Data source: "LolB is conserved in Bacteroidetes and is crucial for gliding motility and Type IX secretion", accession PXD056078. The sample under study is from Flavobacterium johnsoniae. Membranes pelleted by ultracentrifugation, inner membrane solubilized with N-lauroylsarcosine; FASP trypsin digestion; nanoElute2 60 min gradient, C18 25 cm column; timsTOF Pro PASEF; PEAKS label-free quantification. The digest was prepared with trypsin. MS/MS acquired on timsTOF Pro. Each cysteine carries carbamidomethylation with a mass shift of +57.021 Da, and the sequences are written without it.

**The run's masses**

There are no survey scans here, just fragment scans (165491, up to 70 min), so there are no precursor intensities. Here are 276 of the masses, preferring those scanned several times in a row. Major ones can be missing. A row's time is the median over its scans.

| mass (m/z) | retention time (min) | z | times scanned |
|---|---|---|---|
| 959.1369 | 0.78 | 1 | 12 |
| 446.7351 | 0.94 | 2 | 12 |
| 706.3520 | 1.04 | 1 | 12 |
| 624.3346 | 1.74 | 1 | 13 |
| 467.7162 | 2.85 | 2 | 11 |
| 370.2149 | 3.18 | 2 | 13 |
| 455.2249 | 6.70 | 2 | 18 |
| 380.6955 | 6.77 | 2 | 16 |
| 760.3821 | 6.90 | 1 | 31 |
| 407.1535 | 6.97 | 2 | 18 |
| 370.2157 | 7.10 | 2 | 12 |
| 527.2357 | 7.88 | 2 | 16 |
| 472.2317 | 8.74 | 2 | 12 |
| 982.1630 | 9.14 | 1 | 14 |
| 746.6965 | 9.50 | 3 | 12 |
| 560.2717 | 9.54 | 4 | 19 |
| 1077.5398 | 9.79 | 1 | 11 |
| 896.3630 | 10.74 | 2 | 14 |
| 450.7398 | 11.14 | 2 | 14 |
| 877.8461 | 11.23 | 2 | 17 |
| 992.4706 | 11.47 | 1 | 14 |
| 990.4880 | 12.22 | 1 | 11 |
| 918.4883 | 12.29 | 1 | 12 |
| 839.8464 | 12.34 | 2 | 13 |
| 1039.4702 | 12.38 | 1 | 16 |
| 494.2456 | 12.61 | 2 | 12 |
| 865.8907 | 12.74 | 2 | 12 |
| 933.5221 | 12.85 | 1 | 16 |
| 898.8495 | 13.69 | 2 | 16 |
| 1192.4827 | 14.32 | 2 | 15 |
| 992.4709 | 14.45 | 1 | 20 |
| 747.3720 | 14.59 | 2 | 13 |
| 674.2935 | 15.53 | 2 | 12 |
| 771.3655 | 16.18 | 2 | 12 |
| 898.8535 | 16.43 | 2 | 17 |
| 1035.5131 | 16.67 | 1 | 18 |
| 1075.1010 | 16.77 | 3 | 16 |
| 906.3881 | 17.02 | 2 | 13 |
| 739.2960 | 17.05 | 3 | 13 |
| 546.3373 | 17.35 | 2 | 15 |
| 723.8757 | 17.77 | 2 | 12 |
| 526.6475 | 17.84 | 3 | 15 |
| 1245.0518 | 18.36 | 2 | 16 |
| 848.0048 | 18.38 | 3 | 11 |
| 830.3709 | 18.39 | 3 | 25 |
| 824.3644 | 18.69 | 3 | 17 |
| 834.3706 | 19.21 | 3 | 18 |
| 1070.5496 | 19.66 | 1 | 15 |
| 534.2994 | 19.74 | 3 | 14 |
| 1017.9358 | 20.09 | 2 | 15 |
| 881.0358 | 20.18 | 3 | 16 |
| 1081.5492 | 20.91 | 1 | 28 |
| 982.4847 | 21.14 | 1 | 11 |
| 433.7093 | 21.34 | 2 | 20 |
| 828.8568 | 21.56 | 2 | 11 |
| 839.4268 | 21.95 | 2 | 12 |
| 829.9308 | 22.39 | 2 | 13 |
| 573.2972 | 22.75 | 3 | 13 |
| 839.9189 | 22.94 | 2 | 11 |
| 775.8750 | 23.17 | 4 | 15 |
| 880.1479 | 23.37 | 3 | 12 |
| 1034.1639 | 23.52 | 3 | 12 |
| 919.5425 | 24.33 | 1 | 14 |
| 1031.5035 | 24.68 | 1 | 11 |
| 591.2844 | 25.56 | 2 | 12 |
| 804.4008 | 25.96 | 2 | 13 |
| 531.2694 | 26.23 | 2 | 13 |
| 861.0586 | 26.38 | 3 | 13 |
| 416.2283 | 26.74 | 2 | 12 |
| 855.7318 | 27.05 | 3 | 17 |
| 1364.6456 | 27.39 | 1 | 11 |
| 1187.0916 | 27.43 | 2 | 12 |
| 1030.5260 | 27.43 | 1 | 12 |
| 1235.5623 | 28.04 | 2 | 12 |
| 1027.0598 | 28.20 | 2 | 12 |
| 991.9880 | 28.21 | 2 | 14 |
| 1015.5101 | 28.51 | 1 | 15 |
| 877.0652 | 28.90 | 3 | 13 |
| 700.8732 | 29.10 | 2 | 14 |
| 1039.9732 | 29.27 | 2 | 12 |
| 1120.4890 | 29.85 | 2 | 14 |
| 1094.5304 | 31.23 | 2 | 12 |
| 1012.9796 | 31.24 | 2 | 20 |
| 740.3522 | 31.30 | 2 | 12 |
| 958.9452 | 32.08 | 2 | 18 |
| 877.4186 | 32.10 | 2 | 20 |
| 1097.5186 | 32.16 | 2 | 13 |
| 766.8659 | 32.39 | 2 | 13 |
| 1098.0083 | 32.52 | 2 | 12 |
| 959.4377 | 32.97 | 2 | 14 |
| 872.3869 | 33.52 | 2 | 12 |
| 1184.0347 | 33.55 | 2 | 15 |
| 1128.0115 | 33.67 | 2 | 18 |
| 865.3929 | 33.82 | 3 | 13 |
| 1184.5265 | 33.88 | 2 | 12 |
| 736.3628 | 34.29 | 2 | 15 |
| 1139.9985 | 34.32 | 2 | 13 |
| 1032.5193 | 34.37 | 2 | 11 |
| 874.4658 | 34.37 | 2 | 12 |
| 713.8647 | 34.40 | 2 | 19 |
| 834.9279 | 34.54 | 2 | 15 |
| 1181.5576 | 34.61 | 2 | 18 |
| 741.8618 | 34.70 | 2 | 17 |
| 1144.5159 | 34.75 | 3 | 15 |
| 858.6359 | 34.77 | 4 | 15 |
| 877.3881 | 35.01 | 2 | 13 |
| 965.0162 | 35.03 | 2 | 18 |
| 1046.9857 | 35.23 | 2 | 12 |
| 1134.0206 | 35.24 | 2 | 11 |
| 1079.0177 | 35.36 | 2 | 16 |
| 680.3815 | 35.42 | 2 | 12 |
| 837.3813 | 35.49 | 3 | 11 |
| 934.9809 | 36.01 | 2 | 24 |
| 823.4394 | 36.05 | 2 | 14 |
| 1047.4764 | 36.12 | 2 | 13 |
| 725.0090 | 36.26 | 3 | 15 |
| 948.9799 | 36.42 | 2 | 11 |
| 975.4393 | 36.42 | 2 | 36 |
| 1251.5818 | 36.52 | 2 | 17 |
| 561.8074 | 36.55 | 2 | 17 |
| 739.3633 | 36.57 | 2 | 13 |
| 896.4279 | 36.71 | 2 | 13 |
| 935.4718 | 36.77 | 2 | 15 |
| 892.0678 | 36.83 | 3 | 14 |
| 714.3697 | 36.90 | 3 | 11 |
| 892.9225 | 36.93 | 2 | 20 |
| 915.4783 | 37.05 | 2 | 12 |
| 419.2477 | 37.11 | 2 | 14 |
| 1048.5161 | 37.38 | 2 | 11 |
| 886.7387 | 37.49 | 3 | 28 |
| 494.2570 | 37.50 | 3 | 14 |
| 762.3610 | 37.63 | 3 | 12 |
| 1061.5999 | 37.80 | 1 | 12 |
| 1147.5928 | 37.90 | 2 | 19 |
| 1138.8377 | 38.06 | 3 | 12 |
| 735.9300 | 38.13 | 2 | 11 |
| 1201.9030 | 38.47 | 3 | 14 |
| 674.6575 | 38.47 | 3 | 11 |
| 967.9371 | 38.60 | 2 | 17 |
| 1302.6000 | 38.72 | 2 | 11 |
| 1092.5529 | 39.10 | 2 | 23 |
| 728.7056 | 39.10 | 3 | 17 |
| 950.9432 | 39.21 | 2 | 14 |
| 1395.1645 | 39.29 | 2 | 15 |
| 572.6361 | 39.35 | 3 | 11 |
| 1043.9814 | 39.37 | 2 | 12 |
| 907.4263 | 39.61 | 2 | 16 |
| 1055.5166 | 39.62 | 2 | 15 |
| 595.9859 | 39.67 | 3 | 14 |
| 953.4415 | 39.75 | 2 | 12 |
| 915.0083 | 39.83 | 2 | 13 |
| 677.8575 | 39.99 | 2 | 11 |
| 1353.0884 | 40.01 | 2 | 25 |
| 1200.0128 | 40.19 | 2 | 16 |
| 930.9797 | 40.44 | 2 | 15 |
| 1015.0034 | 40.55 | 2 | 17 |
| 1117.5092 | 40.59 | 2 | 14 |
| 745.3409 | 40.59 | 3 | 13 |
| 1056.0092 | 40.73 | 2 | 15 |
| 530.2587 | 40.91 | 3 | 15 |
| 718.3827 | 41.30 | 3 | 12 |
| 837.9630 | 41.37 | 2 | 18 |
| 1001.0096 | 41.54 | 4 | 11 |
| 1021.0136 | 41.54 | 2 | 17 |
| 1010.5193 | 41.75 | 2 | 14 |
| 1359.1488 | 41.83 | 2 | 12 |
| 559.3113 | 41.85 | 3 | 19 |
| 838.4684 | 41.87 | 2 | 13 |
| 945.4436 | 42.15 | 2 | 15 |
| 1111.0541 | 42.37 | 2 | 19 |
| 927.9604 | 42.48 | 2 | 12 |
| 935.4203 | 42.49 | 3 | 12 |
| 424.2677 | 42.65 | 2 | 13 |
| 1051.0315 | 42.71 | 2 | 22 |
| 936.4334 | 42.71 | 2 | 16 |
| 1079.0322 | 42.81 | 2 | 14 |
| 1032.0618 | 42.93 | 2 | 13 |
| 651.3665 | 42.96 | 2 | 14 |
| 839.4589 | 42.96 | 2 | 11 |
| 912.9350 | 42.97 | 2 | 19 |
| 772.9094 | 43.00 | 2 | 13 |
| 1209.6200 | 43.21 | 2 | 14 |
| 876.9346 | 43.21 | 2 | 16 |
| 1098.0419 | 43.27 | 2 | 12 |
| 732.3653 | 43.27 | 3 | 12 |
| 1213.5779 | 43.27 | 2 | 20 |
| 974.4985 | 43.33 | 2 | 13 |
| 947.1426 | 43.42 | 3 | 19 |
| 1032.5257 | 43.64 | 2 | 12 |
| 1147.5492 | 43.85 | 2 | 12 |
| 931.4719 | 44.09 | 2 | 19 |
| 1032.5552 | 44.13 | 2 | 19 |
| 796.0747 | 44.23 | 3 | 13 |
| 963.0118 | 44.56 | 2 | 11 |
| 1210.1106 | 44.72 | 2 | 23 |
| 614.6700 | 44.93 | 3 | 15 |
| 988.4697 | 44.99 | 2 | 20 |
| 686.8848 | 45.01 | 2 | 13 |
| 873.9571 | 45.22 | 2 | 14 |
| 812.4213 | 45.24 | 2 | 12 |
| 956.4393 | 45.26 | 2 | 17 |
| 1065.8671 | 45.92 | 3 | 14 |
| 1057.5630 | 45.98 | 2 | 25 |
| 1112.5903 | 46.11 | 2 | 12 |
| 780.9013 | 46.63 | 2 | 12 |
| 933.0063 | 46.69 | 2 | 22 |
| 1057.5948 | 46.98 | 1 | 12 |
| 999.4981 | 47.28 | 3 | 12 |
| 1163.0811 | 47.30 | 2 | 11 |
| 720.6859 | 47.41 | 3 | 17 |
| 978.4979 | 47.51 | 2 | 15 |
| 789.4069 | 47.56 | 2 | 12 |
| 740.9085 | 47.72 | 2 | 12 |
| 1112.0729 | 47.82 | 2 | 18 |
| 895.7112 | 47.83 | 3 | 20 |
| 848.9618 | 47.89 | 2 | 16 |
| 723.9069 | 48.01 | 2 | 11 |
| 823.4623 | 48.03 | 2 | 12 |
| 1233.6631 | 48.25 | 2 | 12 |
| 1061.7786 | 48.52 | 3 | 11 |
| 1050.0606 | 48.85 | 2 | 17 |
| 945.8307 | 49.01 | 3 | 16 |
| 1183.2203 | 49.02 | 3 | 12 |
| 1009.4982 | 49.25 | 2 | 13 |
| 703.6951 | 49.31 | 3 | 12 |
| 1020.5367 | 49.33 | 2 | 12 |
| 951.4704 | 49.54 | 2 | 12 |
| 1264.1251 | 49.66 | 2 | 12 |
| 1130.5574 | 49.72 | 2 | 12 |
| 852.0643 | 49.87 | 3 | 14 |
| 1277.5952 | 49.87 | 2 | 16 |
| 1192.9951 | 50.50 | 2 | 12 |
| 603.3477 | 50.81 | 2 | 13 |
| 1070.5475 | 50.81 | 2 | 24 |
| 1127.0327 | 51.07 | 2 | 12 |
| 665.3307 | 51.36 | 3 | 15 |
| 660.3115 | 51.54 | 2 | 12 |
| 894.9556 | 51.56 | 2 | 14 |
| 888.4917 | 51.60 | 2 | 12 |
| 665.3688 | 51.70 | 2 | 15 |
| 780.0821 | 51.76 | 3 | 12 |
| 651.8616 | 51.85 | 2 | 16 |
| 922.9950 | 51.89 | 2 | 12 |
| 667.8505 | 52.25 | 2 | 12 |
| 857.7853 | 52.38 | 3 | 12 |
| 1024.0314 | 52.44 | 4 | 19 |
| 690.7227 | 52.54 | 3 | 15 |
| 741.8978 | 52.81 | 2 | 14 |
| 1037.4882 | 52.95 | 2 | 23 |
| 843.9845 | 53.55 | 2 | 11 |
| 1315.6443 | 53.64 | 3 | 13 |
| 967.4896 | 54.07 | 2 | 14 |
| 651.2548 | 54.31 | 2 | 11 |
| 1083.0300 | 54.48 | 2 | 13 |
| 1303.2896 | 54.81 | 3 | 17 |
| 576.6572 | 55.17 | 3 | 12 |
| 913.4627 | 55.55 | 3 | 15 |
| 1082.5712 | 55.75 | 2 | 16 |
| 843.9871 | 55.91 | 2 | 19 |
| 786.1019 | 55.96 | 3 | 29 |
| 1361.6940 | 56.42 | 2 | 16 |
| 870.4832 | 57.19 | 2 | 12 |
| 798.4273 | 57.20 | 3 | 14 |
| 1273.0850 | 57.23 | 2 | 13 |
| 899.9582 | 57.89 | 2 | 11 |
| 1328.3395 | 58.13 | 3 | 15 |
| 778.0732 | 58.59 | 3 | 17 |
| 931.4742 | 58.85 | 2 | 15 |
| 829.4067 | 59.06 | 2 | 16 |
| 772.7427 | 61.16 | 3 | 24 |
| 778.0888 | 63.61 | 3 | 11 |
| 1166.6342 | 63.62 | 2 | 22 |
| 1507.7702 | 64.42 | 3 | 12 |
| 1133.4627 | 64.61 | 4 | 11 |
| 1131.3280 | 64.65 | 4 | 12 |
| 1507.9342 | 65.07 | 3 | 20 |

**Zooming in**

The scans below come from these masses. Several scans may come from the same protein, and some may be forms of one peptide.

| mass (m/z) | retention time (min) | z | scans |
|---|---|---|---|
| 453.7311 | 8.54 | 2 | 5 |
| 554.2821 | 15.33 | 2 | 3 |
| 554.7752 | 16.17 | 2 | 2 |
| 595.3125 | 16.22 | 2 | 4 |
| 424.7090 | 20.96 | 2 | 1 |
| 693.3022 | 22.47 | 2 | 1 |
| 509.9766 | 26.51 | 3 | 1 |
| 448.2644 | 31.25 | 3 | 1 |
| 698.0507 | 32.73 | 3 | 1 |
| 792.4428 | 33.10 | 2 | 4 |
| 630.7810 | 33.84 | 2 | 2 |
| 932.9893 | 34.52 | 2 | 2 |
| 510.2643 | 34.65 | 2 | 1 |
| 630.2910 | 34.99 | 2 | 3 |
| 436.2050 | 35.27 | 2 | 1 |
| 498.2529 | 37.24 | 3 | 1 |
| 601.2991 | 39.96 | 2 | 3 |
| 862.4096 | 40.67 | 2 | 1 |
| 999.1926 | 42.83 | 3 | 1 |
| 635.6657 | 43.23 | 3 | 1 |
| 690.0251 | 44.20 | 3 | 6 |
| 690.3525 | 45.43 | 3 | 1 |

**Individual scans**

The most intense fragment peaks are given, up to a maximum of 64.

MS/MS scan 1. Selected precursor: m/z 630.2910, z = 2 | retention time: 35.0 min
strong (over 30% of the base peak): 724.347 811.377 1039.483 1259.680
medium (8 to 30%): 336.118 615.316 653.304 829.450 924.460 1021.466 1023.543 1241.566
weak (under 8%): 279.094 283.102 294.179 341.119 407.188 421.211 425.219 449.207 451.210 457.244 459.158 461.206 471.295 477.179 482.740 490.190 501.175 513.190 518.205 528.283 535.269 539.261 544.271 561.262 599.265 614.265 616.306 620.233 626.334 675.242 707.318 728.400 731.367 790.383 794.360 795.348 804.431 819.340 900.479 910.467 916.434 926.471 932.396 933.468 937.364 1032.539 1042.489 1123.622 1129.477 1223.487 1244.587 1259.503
Possible sequences: {"GYDLSANNMFK": "99%"}
Protein: TonB-dependent siderophore receptor (Fjoh_2280, A5FHK7)
Ions assigned: 279.09 (int YD) | 294.18 (y2) | 336.12 (b3) | 425.22 (y3) | 449.21 (b4) | 539.26 (y4) | 653.30 (y5) | 707.32 (y6-NH3) | 724.35 (y6) | 794.36 (y7-NH3) | 811.38 (y7) | 924.46 (y8) | 1021.47 (y9-H2O) | 1039.48 (y9)

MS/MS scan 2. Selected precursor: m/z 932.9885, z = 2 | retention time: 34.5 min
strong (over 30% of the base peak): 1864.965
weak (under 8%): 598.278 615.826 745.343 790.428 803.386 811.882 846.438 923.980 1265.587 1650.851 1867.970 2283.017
Possible sequences: {"VDASDKETQQYINLIK": "90%"}
Protein: DUF4252 domain-containing protein (SAMN05444388_10377, A0A1M5KHI1)
Ions assigned: 598.28 (b6-H2O) | 745.34 (b7) | 790.43 (y13(2+)) | 803.39 (b14(2+)) | 923.98 (p-H2O(2+)) | 1265.59 (b11) | 1650.85 (y14)

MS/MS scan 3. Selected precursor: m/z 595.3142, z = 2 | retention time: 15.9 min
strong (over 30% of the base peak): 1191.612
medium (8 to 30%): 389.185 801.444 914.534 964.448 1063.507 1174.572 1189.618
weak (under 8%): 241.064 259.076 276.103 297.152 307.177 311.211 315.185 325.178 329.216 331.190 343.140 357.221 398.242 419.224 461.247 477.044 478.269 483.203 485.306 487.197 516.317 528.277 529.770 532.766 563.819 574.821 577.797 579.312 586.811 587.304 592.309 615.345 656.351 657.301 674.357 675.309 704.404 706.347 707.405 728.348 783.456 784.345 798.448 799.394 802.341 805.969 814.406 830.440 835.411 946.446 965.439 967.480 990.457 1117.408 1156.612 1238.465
Possible sequences: {"M[Oxidation]QLPGGSDLKK": "90%"}
Protein: DUF4252 domain-containing protein (SAMN05444388_10377, A0A1M5KHI1)
Ions assigned: 259.08 (b2-NH3) | 276.10 (b2) | 315.19 (y6-H2O(2+)) | 389.19 (b3) | 485.31 (y4-H2O) | 586.81 (p-NH3(2+)) | 704.40 (y7) | 784.35 (b8-H2O) | 801.44 (y8) | 802.34 (b8) | 914.53 (y9)

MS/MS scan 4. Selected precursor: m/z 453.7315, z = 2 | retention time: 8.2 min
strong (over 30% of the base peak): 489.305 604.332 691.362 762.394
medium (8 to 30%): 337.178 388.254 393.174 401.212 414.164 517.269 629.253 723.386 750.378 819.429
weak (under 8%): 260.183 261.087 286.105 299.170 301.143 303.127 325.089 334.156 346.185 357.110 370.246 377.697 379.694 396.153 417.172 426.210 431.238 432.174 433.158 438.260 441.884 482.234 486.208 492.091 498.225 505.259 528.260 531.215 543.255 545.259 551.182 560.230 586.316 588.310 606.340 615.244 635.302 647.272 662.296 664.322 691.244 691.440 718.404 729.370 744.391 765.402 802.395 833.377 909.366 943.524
Possible sequences: {"SGASDTQIK": "99%"}
Protein: DUF4252 domain-containing protein (SAMN05444388_10377, A0A1M5KHI1)
Ions assigned: 303.13 (b4) | 337.18 (y6-H2O(2+)) | 346.19 (y6(2+)) | 370.25 (y3-H2O) | 388.25 (y3) | 401.21 (y8-H2O(2+)) | 432.17 (int SDTQ) | 489.31 (y4) | 586.32 (y5-H2O) | 604.33 (y5) | 629.25 (b7-H2O) | 647.27 (b7) | 691.36 (y6) | 744.39 (y7-H2O) | 762.39 (y7) | 802.40 (y8-NH3) | 819.43 (y8)

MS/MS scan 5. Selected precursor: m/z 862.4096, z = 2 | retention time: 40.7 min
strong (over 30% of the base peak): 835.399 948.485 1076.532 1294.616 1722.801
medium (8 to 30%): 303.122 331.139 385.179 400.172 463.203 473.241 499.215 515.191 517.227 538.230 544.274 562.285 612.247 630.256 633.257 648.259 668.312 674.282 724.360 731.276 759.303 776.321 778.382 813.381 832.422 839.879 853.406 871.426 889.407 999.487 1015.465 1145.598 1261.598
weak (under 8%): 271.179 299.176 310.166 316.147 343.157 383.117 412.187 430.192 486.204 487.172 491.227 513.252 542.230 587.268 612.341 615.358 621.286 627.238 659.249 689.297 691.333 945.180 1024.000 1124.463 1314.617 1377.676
Possible sequences: {"SGGEVSMQIGSFAYYK": "99%"}
Protein: TonB-dependent siderophore receptor (Fjoh_2280, A5FHK7)
Ions assigned: 316.15 (int EVS) | 412.19 (b5-H2O) | 430.19 (b5) | 473.24 (y3) | 499.22 (b6-H2O) | 517.23 (b6) | 544.27 (y4) | 630.26 (b7-H2O) | 648.26 (b7) | 691.33 (y5) | 759.30 (b8-NH3) | 776.32 (b8) | 778.38 (y6) | 835.40 (y7) | 853.41 (p-H2O(2+)) | 889.41 (b9) | 948.49 (y8) | 1015.47 (b11-H2O) | 1076.53 (y9) | 1294.62 (y11)

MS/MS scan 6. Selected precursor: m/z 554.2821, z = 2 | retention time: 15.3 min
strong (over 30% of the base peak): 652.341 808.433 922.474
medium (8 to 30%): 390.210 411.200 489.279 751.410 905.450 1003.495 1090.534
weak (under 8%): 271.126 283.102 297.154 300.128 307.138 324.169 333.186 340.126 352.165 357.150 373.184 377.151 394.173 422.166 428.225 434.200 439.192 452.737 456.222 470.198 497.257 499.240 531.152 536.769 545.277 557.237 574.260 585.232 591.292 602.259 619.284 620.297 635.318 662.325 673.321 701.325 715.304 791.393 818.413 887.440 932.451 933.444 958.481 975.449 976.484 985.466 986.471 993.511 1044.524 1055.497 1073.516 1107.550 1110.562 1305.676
Possible sequences: {"NANGVYVGSAR": "99%"}
Protein: TonB-dependent siderophore receptor (Fjoh_2280, A5FHK7)
Ions assigned: 283.10 (b3-NH3) | 300.13 (b3) | 333.19 (y3) | 340.13 (b4-NH3) | 357.15 (b4) | 373.18 (y4-NH3) | 390.21 (y4) | 428.23 (a5) | 434.20 (int NGVY) | 439.19 (b5-NH3) | 452.74 (y9-H2O(2+)) | 456.22 (b5) | 489.28 (y5) | 497.26 (y10(2+)) | 545.28 (p-H2O(2+)) | 591.29 (a6) | 602.26 (b6-NH3) | 619.28 (b6) | 635.32 (y6-NH3) | 652.34 (y6) | 701.33 (b7-NH3) | 751.41 (y7) | 808.43 (y8) | 905.45 (y9-NH3) | 922.47 (y9) | 933.44 (b10) | 976.48 (y10-NH3) | 993.51 (y10) | 1107.55 (p)

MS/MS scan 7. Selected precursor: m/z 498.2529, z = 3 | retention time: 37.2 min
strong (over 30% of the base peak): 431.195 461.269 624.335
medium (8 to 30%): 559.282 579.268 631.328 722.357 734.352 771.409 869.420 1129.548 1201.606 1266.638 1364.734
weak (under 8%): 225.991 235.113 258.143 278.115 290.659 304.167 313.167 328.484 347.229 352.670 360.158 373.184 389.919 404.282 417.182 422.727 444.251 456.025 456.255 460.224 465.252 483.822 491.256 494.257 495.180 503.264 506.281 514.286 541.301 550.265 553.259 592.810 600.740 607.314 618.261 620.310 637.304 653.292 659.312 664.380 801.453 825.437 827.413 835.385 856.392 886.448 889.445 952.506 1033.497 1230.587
Possible sequences: {"YKPAFDFYGGLSK": "99%"}
Protein: TonB-dependent siderophore receptor (Fjoh_2280, A5FHK7)
Ions assigned: 258.14 (int GLS) | 278.12 (int YGG) | 304.17 (b5(2+)) | 347.23 (y3) | 352.67 (b6-H2O(2+)) | 431.20 (int PAFD) | 444.25 (y5-NH3) | 461.27 (y5) | 607.31 (b5) | 624.34 (y6) | 722.36 (b6) | 771.41 (y7) | 869.42 (b7) | 886.45 (y8) | 1033.50 (y9) | 1201.61 (y11)

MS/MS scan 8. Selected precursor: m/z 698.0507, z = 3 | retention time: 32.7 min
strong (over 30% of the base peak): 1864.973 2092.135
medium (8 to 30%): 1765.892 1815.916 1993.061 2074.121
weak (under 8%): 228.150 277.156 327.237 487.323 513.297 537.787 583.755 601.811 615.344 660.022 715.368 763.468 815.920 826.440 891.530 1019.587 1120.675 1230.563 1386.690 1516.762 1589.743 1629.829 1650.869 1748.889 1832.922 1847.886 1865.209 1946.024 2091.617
Possible sequences: {"VKVDASDKETQQYINLIK": "99%"}
Protein: DUF4252 domain-containing protein (SAMN05444388_10377, A0A1M5KHI1)
Ions assigned: 277.16 (int YI) | 327.24 (b3) | 487.32 (y4) | 513.30 (b5) | 715.37 (b7) | 763.47 (y6) | 826.44 (b8-NH3) | 891.53 (y7) | 1019.59 (y8) | 1650.87 (y14) | 1748.89 (y15-NH3) | 1765.89 (y15) | 1815.92 (b16-NH3) | 1832.92 (b16) | 1864.97 (y16) | 1946.02 (b17) | 1993.06 (y17) | 2092.14 (p)

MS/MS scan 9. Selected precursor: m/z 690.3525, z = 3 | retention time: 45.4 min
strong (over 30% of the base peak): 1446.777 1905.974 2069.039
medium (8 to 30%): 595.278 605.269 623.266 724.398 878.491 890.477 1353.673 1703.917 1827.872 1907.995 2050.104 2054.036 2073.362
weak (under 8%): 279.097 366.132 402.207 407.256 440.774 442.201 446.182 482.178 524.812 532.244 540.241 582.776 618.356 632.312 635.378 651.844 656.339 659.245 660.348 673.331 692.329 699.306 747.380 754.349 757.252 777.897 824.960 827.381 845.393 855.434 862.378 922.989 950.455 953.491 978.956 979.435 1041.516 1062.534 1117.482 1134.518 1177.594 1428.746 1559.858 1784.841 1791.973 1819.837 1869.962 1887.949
Possible sequences: {"YN[Deamidated]SGSIPDVSGLDKVEFLK": "85%", "something unlisted": "15%"}
Protein: TonB-dependent siderophore receptor (Fjoh_2280, A5FHK7)
Ions assigned: 279.10 (b2) | 366.13 (b3) | 524.81 (y9(2+)) | 618.36 (y5-NH3) | 623.27 (b6) | 635.38 (y5) | 878.49 (y7) | 953.49 (y18(2+)) | 1446.78 (y13) | 1559.86 (y14) | 1703.92 (y16) | 1887.95 (y18-H2O) | 1905.97 (y18) | 2069.04 (p)

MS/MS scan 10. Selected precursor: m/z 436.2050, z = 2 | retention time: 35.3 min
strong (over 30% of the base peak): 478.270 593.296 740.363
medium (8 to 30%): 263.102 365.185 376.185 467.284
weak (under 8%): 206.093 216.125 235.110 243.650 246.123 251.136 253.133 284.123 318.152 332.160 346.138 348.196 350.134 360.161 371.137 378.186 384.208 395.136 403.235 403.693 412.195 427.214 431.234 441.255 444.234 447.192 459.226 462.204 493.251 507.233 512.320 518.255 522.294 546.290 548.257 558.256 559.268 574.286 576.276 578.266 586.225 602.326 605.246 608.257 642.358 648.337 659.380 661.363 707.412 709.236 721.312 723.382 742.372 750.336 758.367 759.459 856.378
Possible sequences: {"MFDLMSK": "95%"}
Protein: DUF4252 domain-containing protein (SAMN05444388_10377, A0A1M5KHI1)
Ions assigned: 235.11 (int FD-CO) | 263.10 (int FD) | 360.16 (int DLM) | 365.19 (y3) | 376.19 (int FDL) | 447.19 (int DLMS) | 478.27 (y4) | 507.23 (b4) | 576.28 (y5-NH3) | 593.30 (y5) | 740.36 (y6)

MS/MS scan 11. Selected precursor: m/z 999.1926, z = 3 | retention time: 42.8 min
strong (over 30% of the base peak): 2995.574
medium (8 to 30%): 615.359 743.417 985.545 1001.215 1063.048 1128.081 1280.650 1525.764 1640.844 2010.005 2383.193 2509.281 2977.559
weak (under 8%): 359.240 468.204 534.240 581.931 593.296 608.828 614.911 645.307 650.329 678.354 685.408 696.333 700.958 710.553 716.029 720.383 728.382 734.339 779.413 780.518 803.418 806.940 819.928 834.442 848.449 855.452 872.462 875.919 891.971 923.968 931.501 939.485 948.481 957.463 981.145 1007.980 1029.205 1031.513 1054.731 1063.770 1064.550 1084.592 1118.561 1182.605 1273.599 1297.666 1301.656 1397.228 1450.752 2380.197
Possible sequences: {"SGLKPM[Oxidation]DNPQTIQVIGSEVIEQQQAIR": "90%"}
Protein: TonB-dependent siderophore receptor (Fjoh_2280, A5FHK7)
Ions assigned: 359.24 (y3) | 534.24 (b10-NH3(2+)) | 615.36 (y5) | 743.42 (y6) | 819.93 (b15(2+)) | 848.45 (b16(2+)) | 872.46 (y7) | 891.97 (b17(2+)) | 985.55 (y8) | 1084.59 (y9) | 1118.56 (b21-NH3(2+)) | 1182.61 (b22-NH3(2+)) | 1280.65 (b12-H2O) | 1525.76 (b14) | 2509.28 (b23) | 2995.57 (p)

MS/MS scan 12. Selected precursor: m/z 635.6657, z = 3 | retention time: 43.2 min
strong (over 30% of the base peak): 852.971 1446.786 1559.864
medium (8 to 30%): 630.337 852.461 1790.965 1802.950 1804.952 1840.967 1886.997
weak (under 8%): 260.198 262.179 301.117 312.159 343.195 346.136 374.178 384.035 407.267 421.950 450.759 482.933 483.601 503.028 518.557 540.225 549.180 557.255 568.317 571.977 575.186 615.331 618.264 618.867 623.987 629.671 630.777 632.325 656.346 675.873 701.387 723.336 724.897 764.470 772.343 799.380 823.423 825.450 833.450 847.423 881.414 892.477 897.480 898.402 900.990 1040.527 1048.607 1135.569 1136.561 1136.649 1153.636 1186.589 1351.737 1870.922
Possible sequences: {"NSGSIPDVSGLDKVEFLK": "75%", "something unlisted": "25%"}
Protein: TonB-dependent siderophore receptor (Fjoh_2280, A5FHK7), if the peptide is right
Ions assigned: 260.20 (y2) | 312.16 (int PDV) | 346.14 (b4) | 407.27 (y3) | 568.32 (y10(2+)) | 629.67 (p-H2O(3+)) | 823.42 (b16(2+)) | 852.46 (y16(2+)) | 1048.61 (y9) | 1446.79 (y13) | 1559.86 (y14) | 1790.97 (y17)

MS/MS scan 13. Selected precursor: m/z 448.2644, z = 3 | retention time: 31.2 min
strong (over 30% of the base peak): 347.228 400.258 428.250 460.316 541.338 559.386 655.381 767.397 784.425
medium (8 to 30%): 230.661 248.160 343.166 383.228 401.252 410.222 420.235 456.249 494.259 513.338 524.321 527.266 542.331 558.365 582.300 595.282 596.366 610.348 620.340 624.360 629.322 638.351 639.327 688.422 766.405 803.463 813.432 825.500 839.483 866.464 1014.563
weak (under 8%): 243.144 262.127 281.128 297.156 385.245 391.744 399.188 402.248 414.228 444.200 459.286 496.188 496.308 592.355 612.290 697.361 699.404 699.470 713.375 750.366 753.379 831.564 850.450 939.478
Possible sequences: {"KGEILNEVIVTK": "90%"}
Protein: TonB-dependent siderophore receptor (Fjoh_2280, A5FHK7)
Ions assigned: 230.66 (y4(2+)) | 248.16 (y2) | 297.16 (b3-H2O) | 347.23 (y3) | 400.26 (a4) | 428.25 (b4) | 456.25 (int LNEV) | 460.32 (y4) | 513.34 (a5) | 541.34 (b5) | 559.39 (y5) | 638.35 (b6-NH3) | 655.38 (b6) | 688.42 (y6) | 766.41 (b7-H2O) | 767.40 (b7-NH3) | 784.43 (b7) | 866.46 (b8-NH3)

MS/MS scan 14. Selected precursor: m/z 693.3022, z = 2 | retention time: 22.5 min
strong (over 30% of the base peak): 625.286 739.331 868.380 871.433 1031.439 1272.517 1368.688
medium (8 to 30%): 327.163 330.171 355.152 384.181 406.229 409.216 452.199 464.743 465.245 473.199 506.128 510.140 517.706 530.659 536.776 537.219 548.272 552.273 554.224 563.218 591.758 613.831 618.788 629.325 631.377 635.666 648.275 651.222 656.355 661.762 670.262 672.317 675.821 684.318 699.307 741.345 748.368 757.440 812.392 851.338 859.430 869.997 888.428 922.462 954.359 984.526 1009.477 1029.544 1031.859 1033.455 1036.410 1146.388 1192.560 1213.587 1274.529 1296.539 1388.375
Possible sequences: {"IN[Ammonia-loss]GSYENSESFR": "70%", "something unlisted": "30%"}
Protein: TonB-dependent siderophore receptor (Fjoh_2280, A5FHK7), if the peptide is right
Ions assigned: 327.16 (a4) | 355.15 (b4) | 409.22 (y3) | 625.29 (y5) | 739.33 (y6) | 851.34 (y7-NH3) | 868.38 (y7) | 1031.44 (y8) | 1272.52 (y11)

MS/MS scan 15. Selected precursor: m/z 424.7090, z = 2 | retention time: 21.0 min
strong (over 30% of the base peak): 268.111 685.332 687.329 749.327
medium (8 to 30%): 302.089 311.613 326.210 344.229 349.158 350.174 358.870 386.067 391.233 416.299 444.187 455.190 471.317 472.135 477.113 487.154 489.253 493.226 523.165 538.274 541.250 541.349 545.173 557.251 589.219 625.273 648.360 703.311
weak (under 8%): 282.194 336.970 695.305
Possible sequences: none found

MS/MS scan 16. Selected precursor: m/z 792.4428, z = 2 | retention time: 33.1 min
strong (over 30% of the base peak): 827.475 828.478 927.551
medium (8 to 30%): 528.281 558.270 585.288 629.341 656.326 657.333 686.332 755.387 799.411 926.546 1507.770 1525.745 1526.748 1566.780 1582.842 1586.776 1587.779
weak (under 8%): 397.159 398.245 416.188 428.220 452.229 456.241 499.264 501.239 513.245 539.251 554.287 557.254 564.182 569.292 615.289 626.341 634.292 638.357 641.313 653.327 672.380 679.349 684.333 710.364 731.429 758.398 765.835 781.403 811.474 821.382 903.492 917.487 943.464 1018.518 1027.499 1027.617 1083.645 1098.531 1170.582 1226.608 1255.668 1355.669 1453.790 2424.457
Possible sequences: unassigned

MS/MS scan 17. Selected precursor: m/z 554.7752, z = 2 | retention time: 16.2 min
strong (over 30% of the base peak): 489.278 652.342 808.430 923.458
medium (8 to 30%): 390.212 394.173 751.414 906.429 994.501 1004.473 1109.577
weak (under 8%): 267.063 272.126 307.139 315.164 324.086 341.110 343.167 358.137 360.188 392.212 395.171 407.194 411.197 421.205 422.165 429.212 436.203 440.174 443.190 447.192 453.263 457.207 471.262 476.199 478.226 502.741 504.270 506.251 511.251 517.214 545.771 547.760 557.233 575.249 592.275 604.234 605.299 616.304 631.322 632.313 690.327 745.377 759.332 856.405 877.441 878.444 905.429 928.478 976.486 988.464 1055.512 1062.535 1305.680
Against scan 6, the neutral mass is about 0.99 Da heavier. The peaks in common include that scan's y4, y5, y6, y7 and y8. Shifted by that mass: that scan's b4 to 358.14, b5 to 457.21, y9 to 923.46, y10 to 994.50.
Possible sequences: {"NAN[Deamidated]GVYVGSAR": "99%"}
Protein: TonB-dependent siderophore receptor (Fjoh_2280, A5FHK7)
Ions assigned: 272.13 (int N[Deamidated]GV) | 341.11 (b4-NH3) | 358.14 (b4) | 390.21 (y4) | 407.19 (int YVGS) | 429.21 (a5) | 440.17 (b5-NH3) | 457.21 (b5) | 471.26 (y5-H2O) | 489.28 (y5) | 545.77 (p-H2O(2+)) | 652.34 (y6) | 751.41 (y7) | 759.33 (b8-NH3) | 808.43 (y8) | 906.43 (y9-NH3) | 923.46 (y9) | 976.49 (y10-H2O) | 994.50 (y10)

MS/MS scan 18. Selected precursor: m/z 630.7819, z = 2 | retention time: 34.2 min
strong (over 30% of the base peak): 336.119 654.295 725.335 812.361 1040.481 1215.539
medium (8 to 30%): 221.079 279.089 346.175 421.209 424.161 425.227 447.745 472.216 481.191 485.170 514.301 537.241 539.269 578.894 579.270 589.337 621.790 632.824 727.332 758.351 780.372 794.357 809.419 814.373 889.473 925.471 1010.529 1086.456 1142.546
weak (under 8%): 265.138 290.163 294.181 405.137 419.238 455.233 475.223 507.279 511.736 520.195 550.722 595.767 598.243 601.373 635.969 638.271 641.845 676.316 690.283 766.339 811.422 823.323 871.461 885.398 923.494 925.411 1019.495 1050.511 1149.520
Relative to scan 1, the neutral mass is about 0.98 Da heavier. Shared peaks include that scan's b3, y2, y3 and y4. Moved by the same mass: scan 1's y5 to 654.30, y6 to 725.34, y7 to 812.36, y9 to 1040.48.
Possible sequences: {"GYDLSAN[Deamidated]NMFK": "95%", "GYDLSANN[Deamidated]MFK": "5%"}
Protein: TonB-dependent siderophore receptor (Fjoh_2280, A5FHK7)
Ions assigned, taking the likeliest candidate: 294.18 (y2) | 336.12 (b3) | 425.23 (y3) | 511.74 (y9-H2O(2+)) | 539.27 (y4) | 621.79 (p-H2O(2+)) | 654.30 (y5) | 725.34 (y6) | 794.36 (y7-H2O) | 812.36 (y7) | 1040.48 (y9)

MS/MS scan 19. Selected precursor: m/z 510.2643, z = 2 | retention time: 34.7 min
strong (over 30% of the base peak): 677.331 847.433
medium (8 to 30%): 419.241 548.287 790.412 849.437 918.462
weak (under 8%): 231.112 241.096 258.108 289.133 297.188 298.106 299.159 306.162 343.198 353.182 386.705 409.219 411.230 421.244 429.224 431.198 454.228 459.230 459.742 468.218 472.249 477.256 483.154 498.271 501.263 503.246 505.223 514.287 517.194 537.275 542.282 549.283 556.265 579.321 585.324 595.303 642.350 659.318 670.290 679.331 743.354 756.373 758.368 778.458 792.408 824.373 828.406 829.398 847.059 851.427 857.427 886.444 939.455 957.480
Possible sequences: {"TAGLEELMR": "99%"}
Protein: DUF4252 domain-containing protein (SAMN05444388_10377, A0A1M5KHI1)
Ions assigned: 289.13 (y2-NH3) | 306.16 (y2) | 343.20 (b4) | 386.71 (y6-H2O(2+)) | 419.24 (y3) | 454.23 (b5-H2O) | 459.74 (y8(2+)) | 472.25 (b5) | 501.26 (p-H2O(2+)) | 548.29 (y4) | 659.32 (y5-H2O) | 677.33 (y5) | 790.41 (y6) | 847.43 (y7) | 918.46 (y8)

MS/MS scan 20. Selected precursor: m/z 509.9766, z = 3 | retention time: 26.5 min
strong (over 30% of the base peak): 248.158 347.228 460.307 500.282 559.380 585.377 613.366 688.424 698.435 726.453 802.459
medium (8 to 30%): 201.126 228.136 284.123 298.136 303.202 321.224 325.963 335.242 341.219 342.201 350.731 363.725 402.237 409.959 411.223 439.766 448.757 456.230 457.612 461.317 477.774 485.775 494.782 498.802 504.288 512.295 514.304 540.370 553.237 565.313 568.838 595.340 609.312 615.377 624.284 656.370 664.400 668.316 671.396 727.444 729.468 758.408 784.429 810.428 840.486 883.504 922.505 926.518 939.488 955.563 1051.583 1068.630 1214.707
Compared with scan 13, the neutral mass is about 185.14 Da heavier. Recurring here: scan 13's y2, y3, y4, y5 and y6.
Possible sequences: {"GKKGEILNEVIVTK": "99%"}
Protein: TonB-dependent siderophore receptor (Fjoh_2280, A5FHK7)
Ions assigned: 228.14 (int LN) | 248.16 (y2) | 341.22 (int ILN) | 342.20 (int EVI) | 347.23 (y3) | 363.73 (b7(2+)) | 460.31 (y4) | 500.28 (b5) | 559.38 (y5) | 613.37 (b6) | 671.40 (y6-NH3) | 688.42 (y6) | 726.45 (b7) | 727.44 (y13-NH3(2+)) | 802.46 (y7) | 840.49 (b8) | 1051.58 (b10-NH3) | 1214.71 (y11)

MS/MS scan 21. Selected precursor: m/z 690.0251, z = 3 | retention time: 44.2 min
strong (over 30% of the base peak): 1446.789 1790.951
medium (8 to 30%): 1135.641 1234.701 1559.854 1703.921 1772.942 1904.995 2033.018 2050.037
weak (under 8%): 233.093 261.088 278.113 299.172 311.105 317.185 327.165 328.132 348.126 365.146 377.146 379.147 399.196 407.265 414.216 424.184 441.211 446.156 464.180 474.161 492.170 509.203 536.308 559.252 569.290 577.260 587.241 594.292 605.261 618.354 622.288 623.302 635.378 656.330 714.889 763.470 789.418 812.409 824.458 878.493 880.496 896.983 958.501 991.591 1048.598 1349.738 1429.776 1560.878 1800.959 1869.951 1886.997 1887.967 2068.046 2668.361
Against scan 9, this peptide measures about 0.98 Da lighter. The peaks in common include scan 9's y5, y7, y13, y14 and y16. Shifted by that mass: that scan's b2 to 278.11, b3 to 365.15, b6 to 622.29, y18 to 1905.00.
Possible sequences: {"YNSGSIPDVSGLDKVEFLK": "99%"}
Protein: TonB-dependent siderophore receptor (Fjoh_2280, A5FHK7)
Ions assigned: 261.09 (b2-NH3) | 278.11 (b2) | 365.15 (b3) | 407.27 (y3) | 492.17 (b5-NH3) | 509.20 (b5) | 536.31 (y4) | 569.29 (int PDVSGL) | 594.29 (a6) | 605.26 (b6-NH3) | 618.35 (y5-NH3) | 622.29 (b6) | 635.38 (y5) | 714.89 (y13-H2O(2+)) | 763.47 (y6) | 878.49 (y7) | 991.59 (y8) | 1048.60 (y9) | 1135.64 (y10) | 1234.70 (y11) | 1349.74 (y12) | 1429.78 (y13-NH3) | 1446.79 (y13) | 1559.85 (y14) | 1703.92 (y16) | 1772.94 (y17-H2O) | 1790.95 (y17) | 1887.00 (y18-H2O) | 1887.97 (y18-NH3) | 1905.00 (y18) | 2068.05 (p)

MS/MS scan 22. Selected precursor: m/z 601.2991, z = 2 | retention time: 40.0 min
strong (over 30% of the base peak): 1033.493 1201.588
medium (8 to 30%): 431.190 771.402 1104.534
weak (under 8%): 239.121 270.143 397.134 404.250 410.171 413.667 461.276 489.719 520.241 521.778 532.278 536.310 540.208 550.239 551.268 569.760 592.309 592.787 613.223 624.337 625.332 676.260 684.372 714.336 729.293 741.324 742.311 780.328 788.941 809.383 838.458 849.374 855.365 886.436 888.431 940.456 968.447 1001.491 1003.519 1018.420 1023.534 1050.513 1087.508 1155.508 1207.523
Relative to scan 7, this peptide measures about 291.15 Da lighter. Shared peaks include that scan's y5, y6, y7, y8 and y9.
Possible sequences: {"PAFDFYGGLSK": "99%"}
Protein: TonB-dependent siderophore receptor (Fjoh_2280, A5FHK7)
Ions assigned: 404.25 (y4) | 410.17 (int FDF) | 431.19 (b4) | 461.28 (y5) | 592.79 (p-NH3(2+)) | 624.34 (y6) | 741.32 (b6) | 771.40 (y7) | 780.33 (b7-H2O) | 855.37 (b8) | 886.44 (y8) | 940.46 (a9) | 968.45 (b9) | 1033.49 (y9) | 1087.51 (y10-NH3) | 1104.53 (y10) | 1201.59 (p)

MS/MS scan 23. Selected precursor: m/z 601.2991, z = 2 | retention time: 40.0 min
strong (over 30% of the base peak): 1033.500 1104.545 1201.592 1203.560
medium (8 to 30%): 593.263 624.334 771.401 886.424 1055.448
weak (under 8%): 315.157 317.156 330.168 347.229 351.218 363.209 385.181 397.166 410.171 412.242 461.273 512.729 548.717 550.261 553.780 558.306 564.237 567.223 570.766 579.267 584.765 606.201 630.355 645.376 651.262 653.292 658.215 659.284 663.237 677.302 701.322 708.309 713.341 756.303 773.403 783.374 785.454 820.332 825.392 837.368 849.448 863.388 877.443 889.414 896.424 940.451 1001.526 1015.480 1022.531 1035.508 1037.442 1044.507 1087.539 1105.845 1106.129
Same precursor as scan 22 and at about the same time. The peaks in common include that scan's y5, y6, y7, y8, y9 and y10.
Possible sequences: {"PAFDFYGGLSK": "99%"}
Protein: TonB-dependent siderophore receptor (Fjoh_2280, A5FHK7)
Ions assigned: 347.23 (y3) | 410.17 (int FDF) | 461.27 (y5) | 624.33 (y6) | 771.40 (y7) | 837.37 (b8-H2O) | 886.42 (y8) | 1015.48 (y9-H2O) | 1033.50 (y9) | 1104.55 (y10) | 1201.59 (p)

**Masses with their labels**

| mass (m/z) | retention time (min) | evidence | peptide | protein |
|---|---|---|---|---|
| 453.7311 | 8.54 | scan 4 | SGASDTQIK | DUF4252 domain-containing protein (A0A1M5KHI1) |
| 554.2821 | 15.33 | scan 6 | NANGVYVGSAR | TonB-dependent siderophore receptor (A5FHK7) |
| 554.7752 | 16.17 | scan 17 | NAN[Deamidated]GVYVGSAR | TonB-dependent siderophore receptor (A5FHK7) |
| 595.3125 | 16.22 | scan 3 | M[Oxidation]QLPGGSDLKK | DUF4252 domain-containing protein (A0A1M5KHI1) |
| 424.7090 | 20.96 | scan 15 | not assigned | - |
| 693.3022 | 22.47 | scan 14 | IN[Ammonia-loss]GSYENSESFR (uncertain) | TonB-dependent siderophore receptor (A5FHK7), if the peptide is right |
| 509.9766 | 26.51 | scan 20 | GKKGEILNEVIVTK | TonB-dependent siderophore receptor (A5FHK7) |
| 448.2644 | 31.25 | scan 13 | KGEILNEVIVTK | TonB-dependent siderophore receptor (A5FHK7) |
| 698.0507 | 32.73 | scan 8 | VKVDASDKETQQYINLIK | DUF4252 domain-containing protein (A0A1M5KHI1) |
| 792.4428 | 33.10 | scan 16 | not assigned | - |
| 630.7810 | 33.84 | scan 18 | GYDLSAN[Deamidated]NMFK (site uncertain) | TonB-dependent siderophore receptor (A5FHK7) |
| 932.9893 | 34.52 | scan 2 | VDASDKETQQYINLIK | DUF4252 domain-containing protein (A0A1M5KHI1) |
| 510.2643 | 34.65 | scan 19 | TAGLEELMR | DUF4252 domain-containing protein (A0A1M5KHI1) |
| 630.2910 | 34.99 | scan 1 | GYDLSANNMFK | TonB-dependent siderophore receptor (A5FHK7) |
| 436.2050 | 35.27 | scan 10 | MFDLMSK | DUF4252 domain-containing protein (A0A1M5KHI1) |
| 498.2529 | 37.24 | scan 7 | YKPAFDFYGGLSK | TonB-dependent siderophore receptor (A5FHK7) |
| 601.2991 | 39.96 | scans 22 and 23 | PAFDFYGGLSK | TonB-dependent siderophore receptor (A5FHK7) |
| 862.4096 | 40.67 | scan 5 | SGGEVSMQIGSFAYYK | TonB-dependent siderophore receptor (A5FHK7) |
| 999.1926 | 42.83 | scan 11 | SGLKPM[Oxidation]DNPQTIQVIGSEVIEQQQAIR | TonB-dependent siderophore receptor (A5FHK7) |
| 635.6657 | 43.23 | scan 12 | NSGSIPDVSGLDKVEFLK (uncertain) | TonB-dependent siderophore receptor (A5FHK7), if the peptide is right |
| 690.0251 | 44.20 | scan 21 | YNSGSIPDVSGLDKVEFLK | TonB-dependent siderophore receptor (A5FHK7) |
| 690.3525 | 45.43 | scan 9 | YN[Deamidated]SGSIPDVSGLDKVEFLK | TonB-dependent siderophore receptor (A5FHK7) |

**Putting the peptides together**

- Scans 1, 5, 6, 7, 9, 11, 13, 17, 18, 20, 21, 22 and 23: 9 peptides of TonB-dependent siderophore receptor (Fjoh_2280, A5FHK7). These scans cover residues 36-49, 61-87, 94-104, 115-125, 130-148 and 175-201 of its 742 residues. Scans 12 and 14 may belong here too.
- Scans 2, 3, 4, 8, 10 and 19: 6 peptides of DUF4252 domain-containing protein (SAMN05444388_10377, A0A1M5KHI1). These scans cover residues 58-82, 111-119, 133-141 and 176-186 of its 192 residues.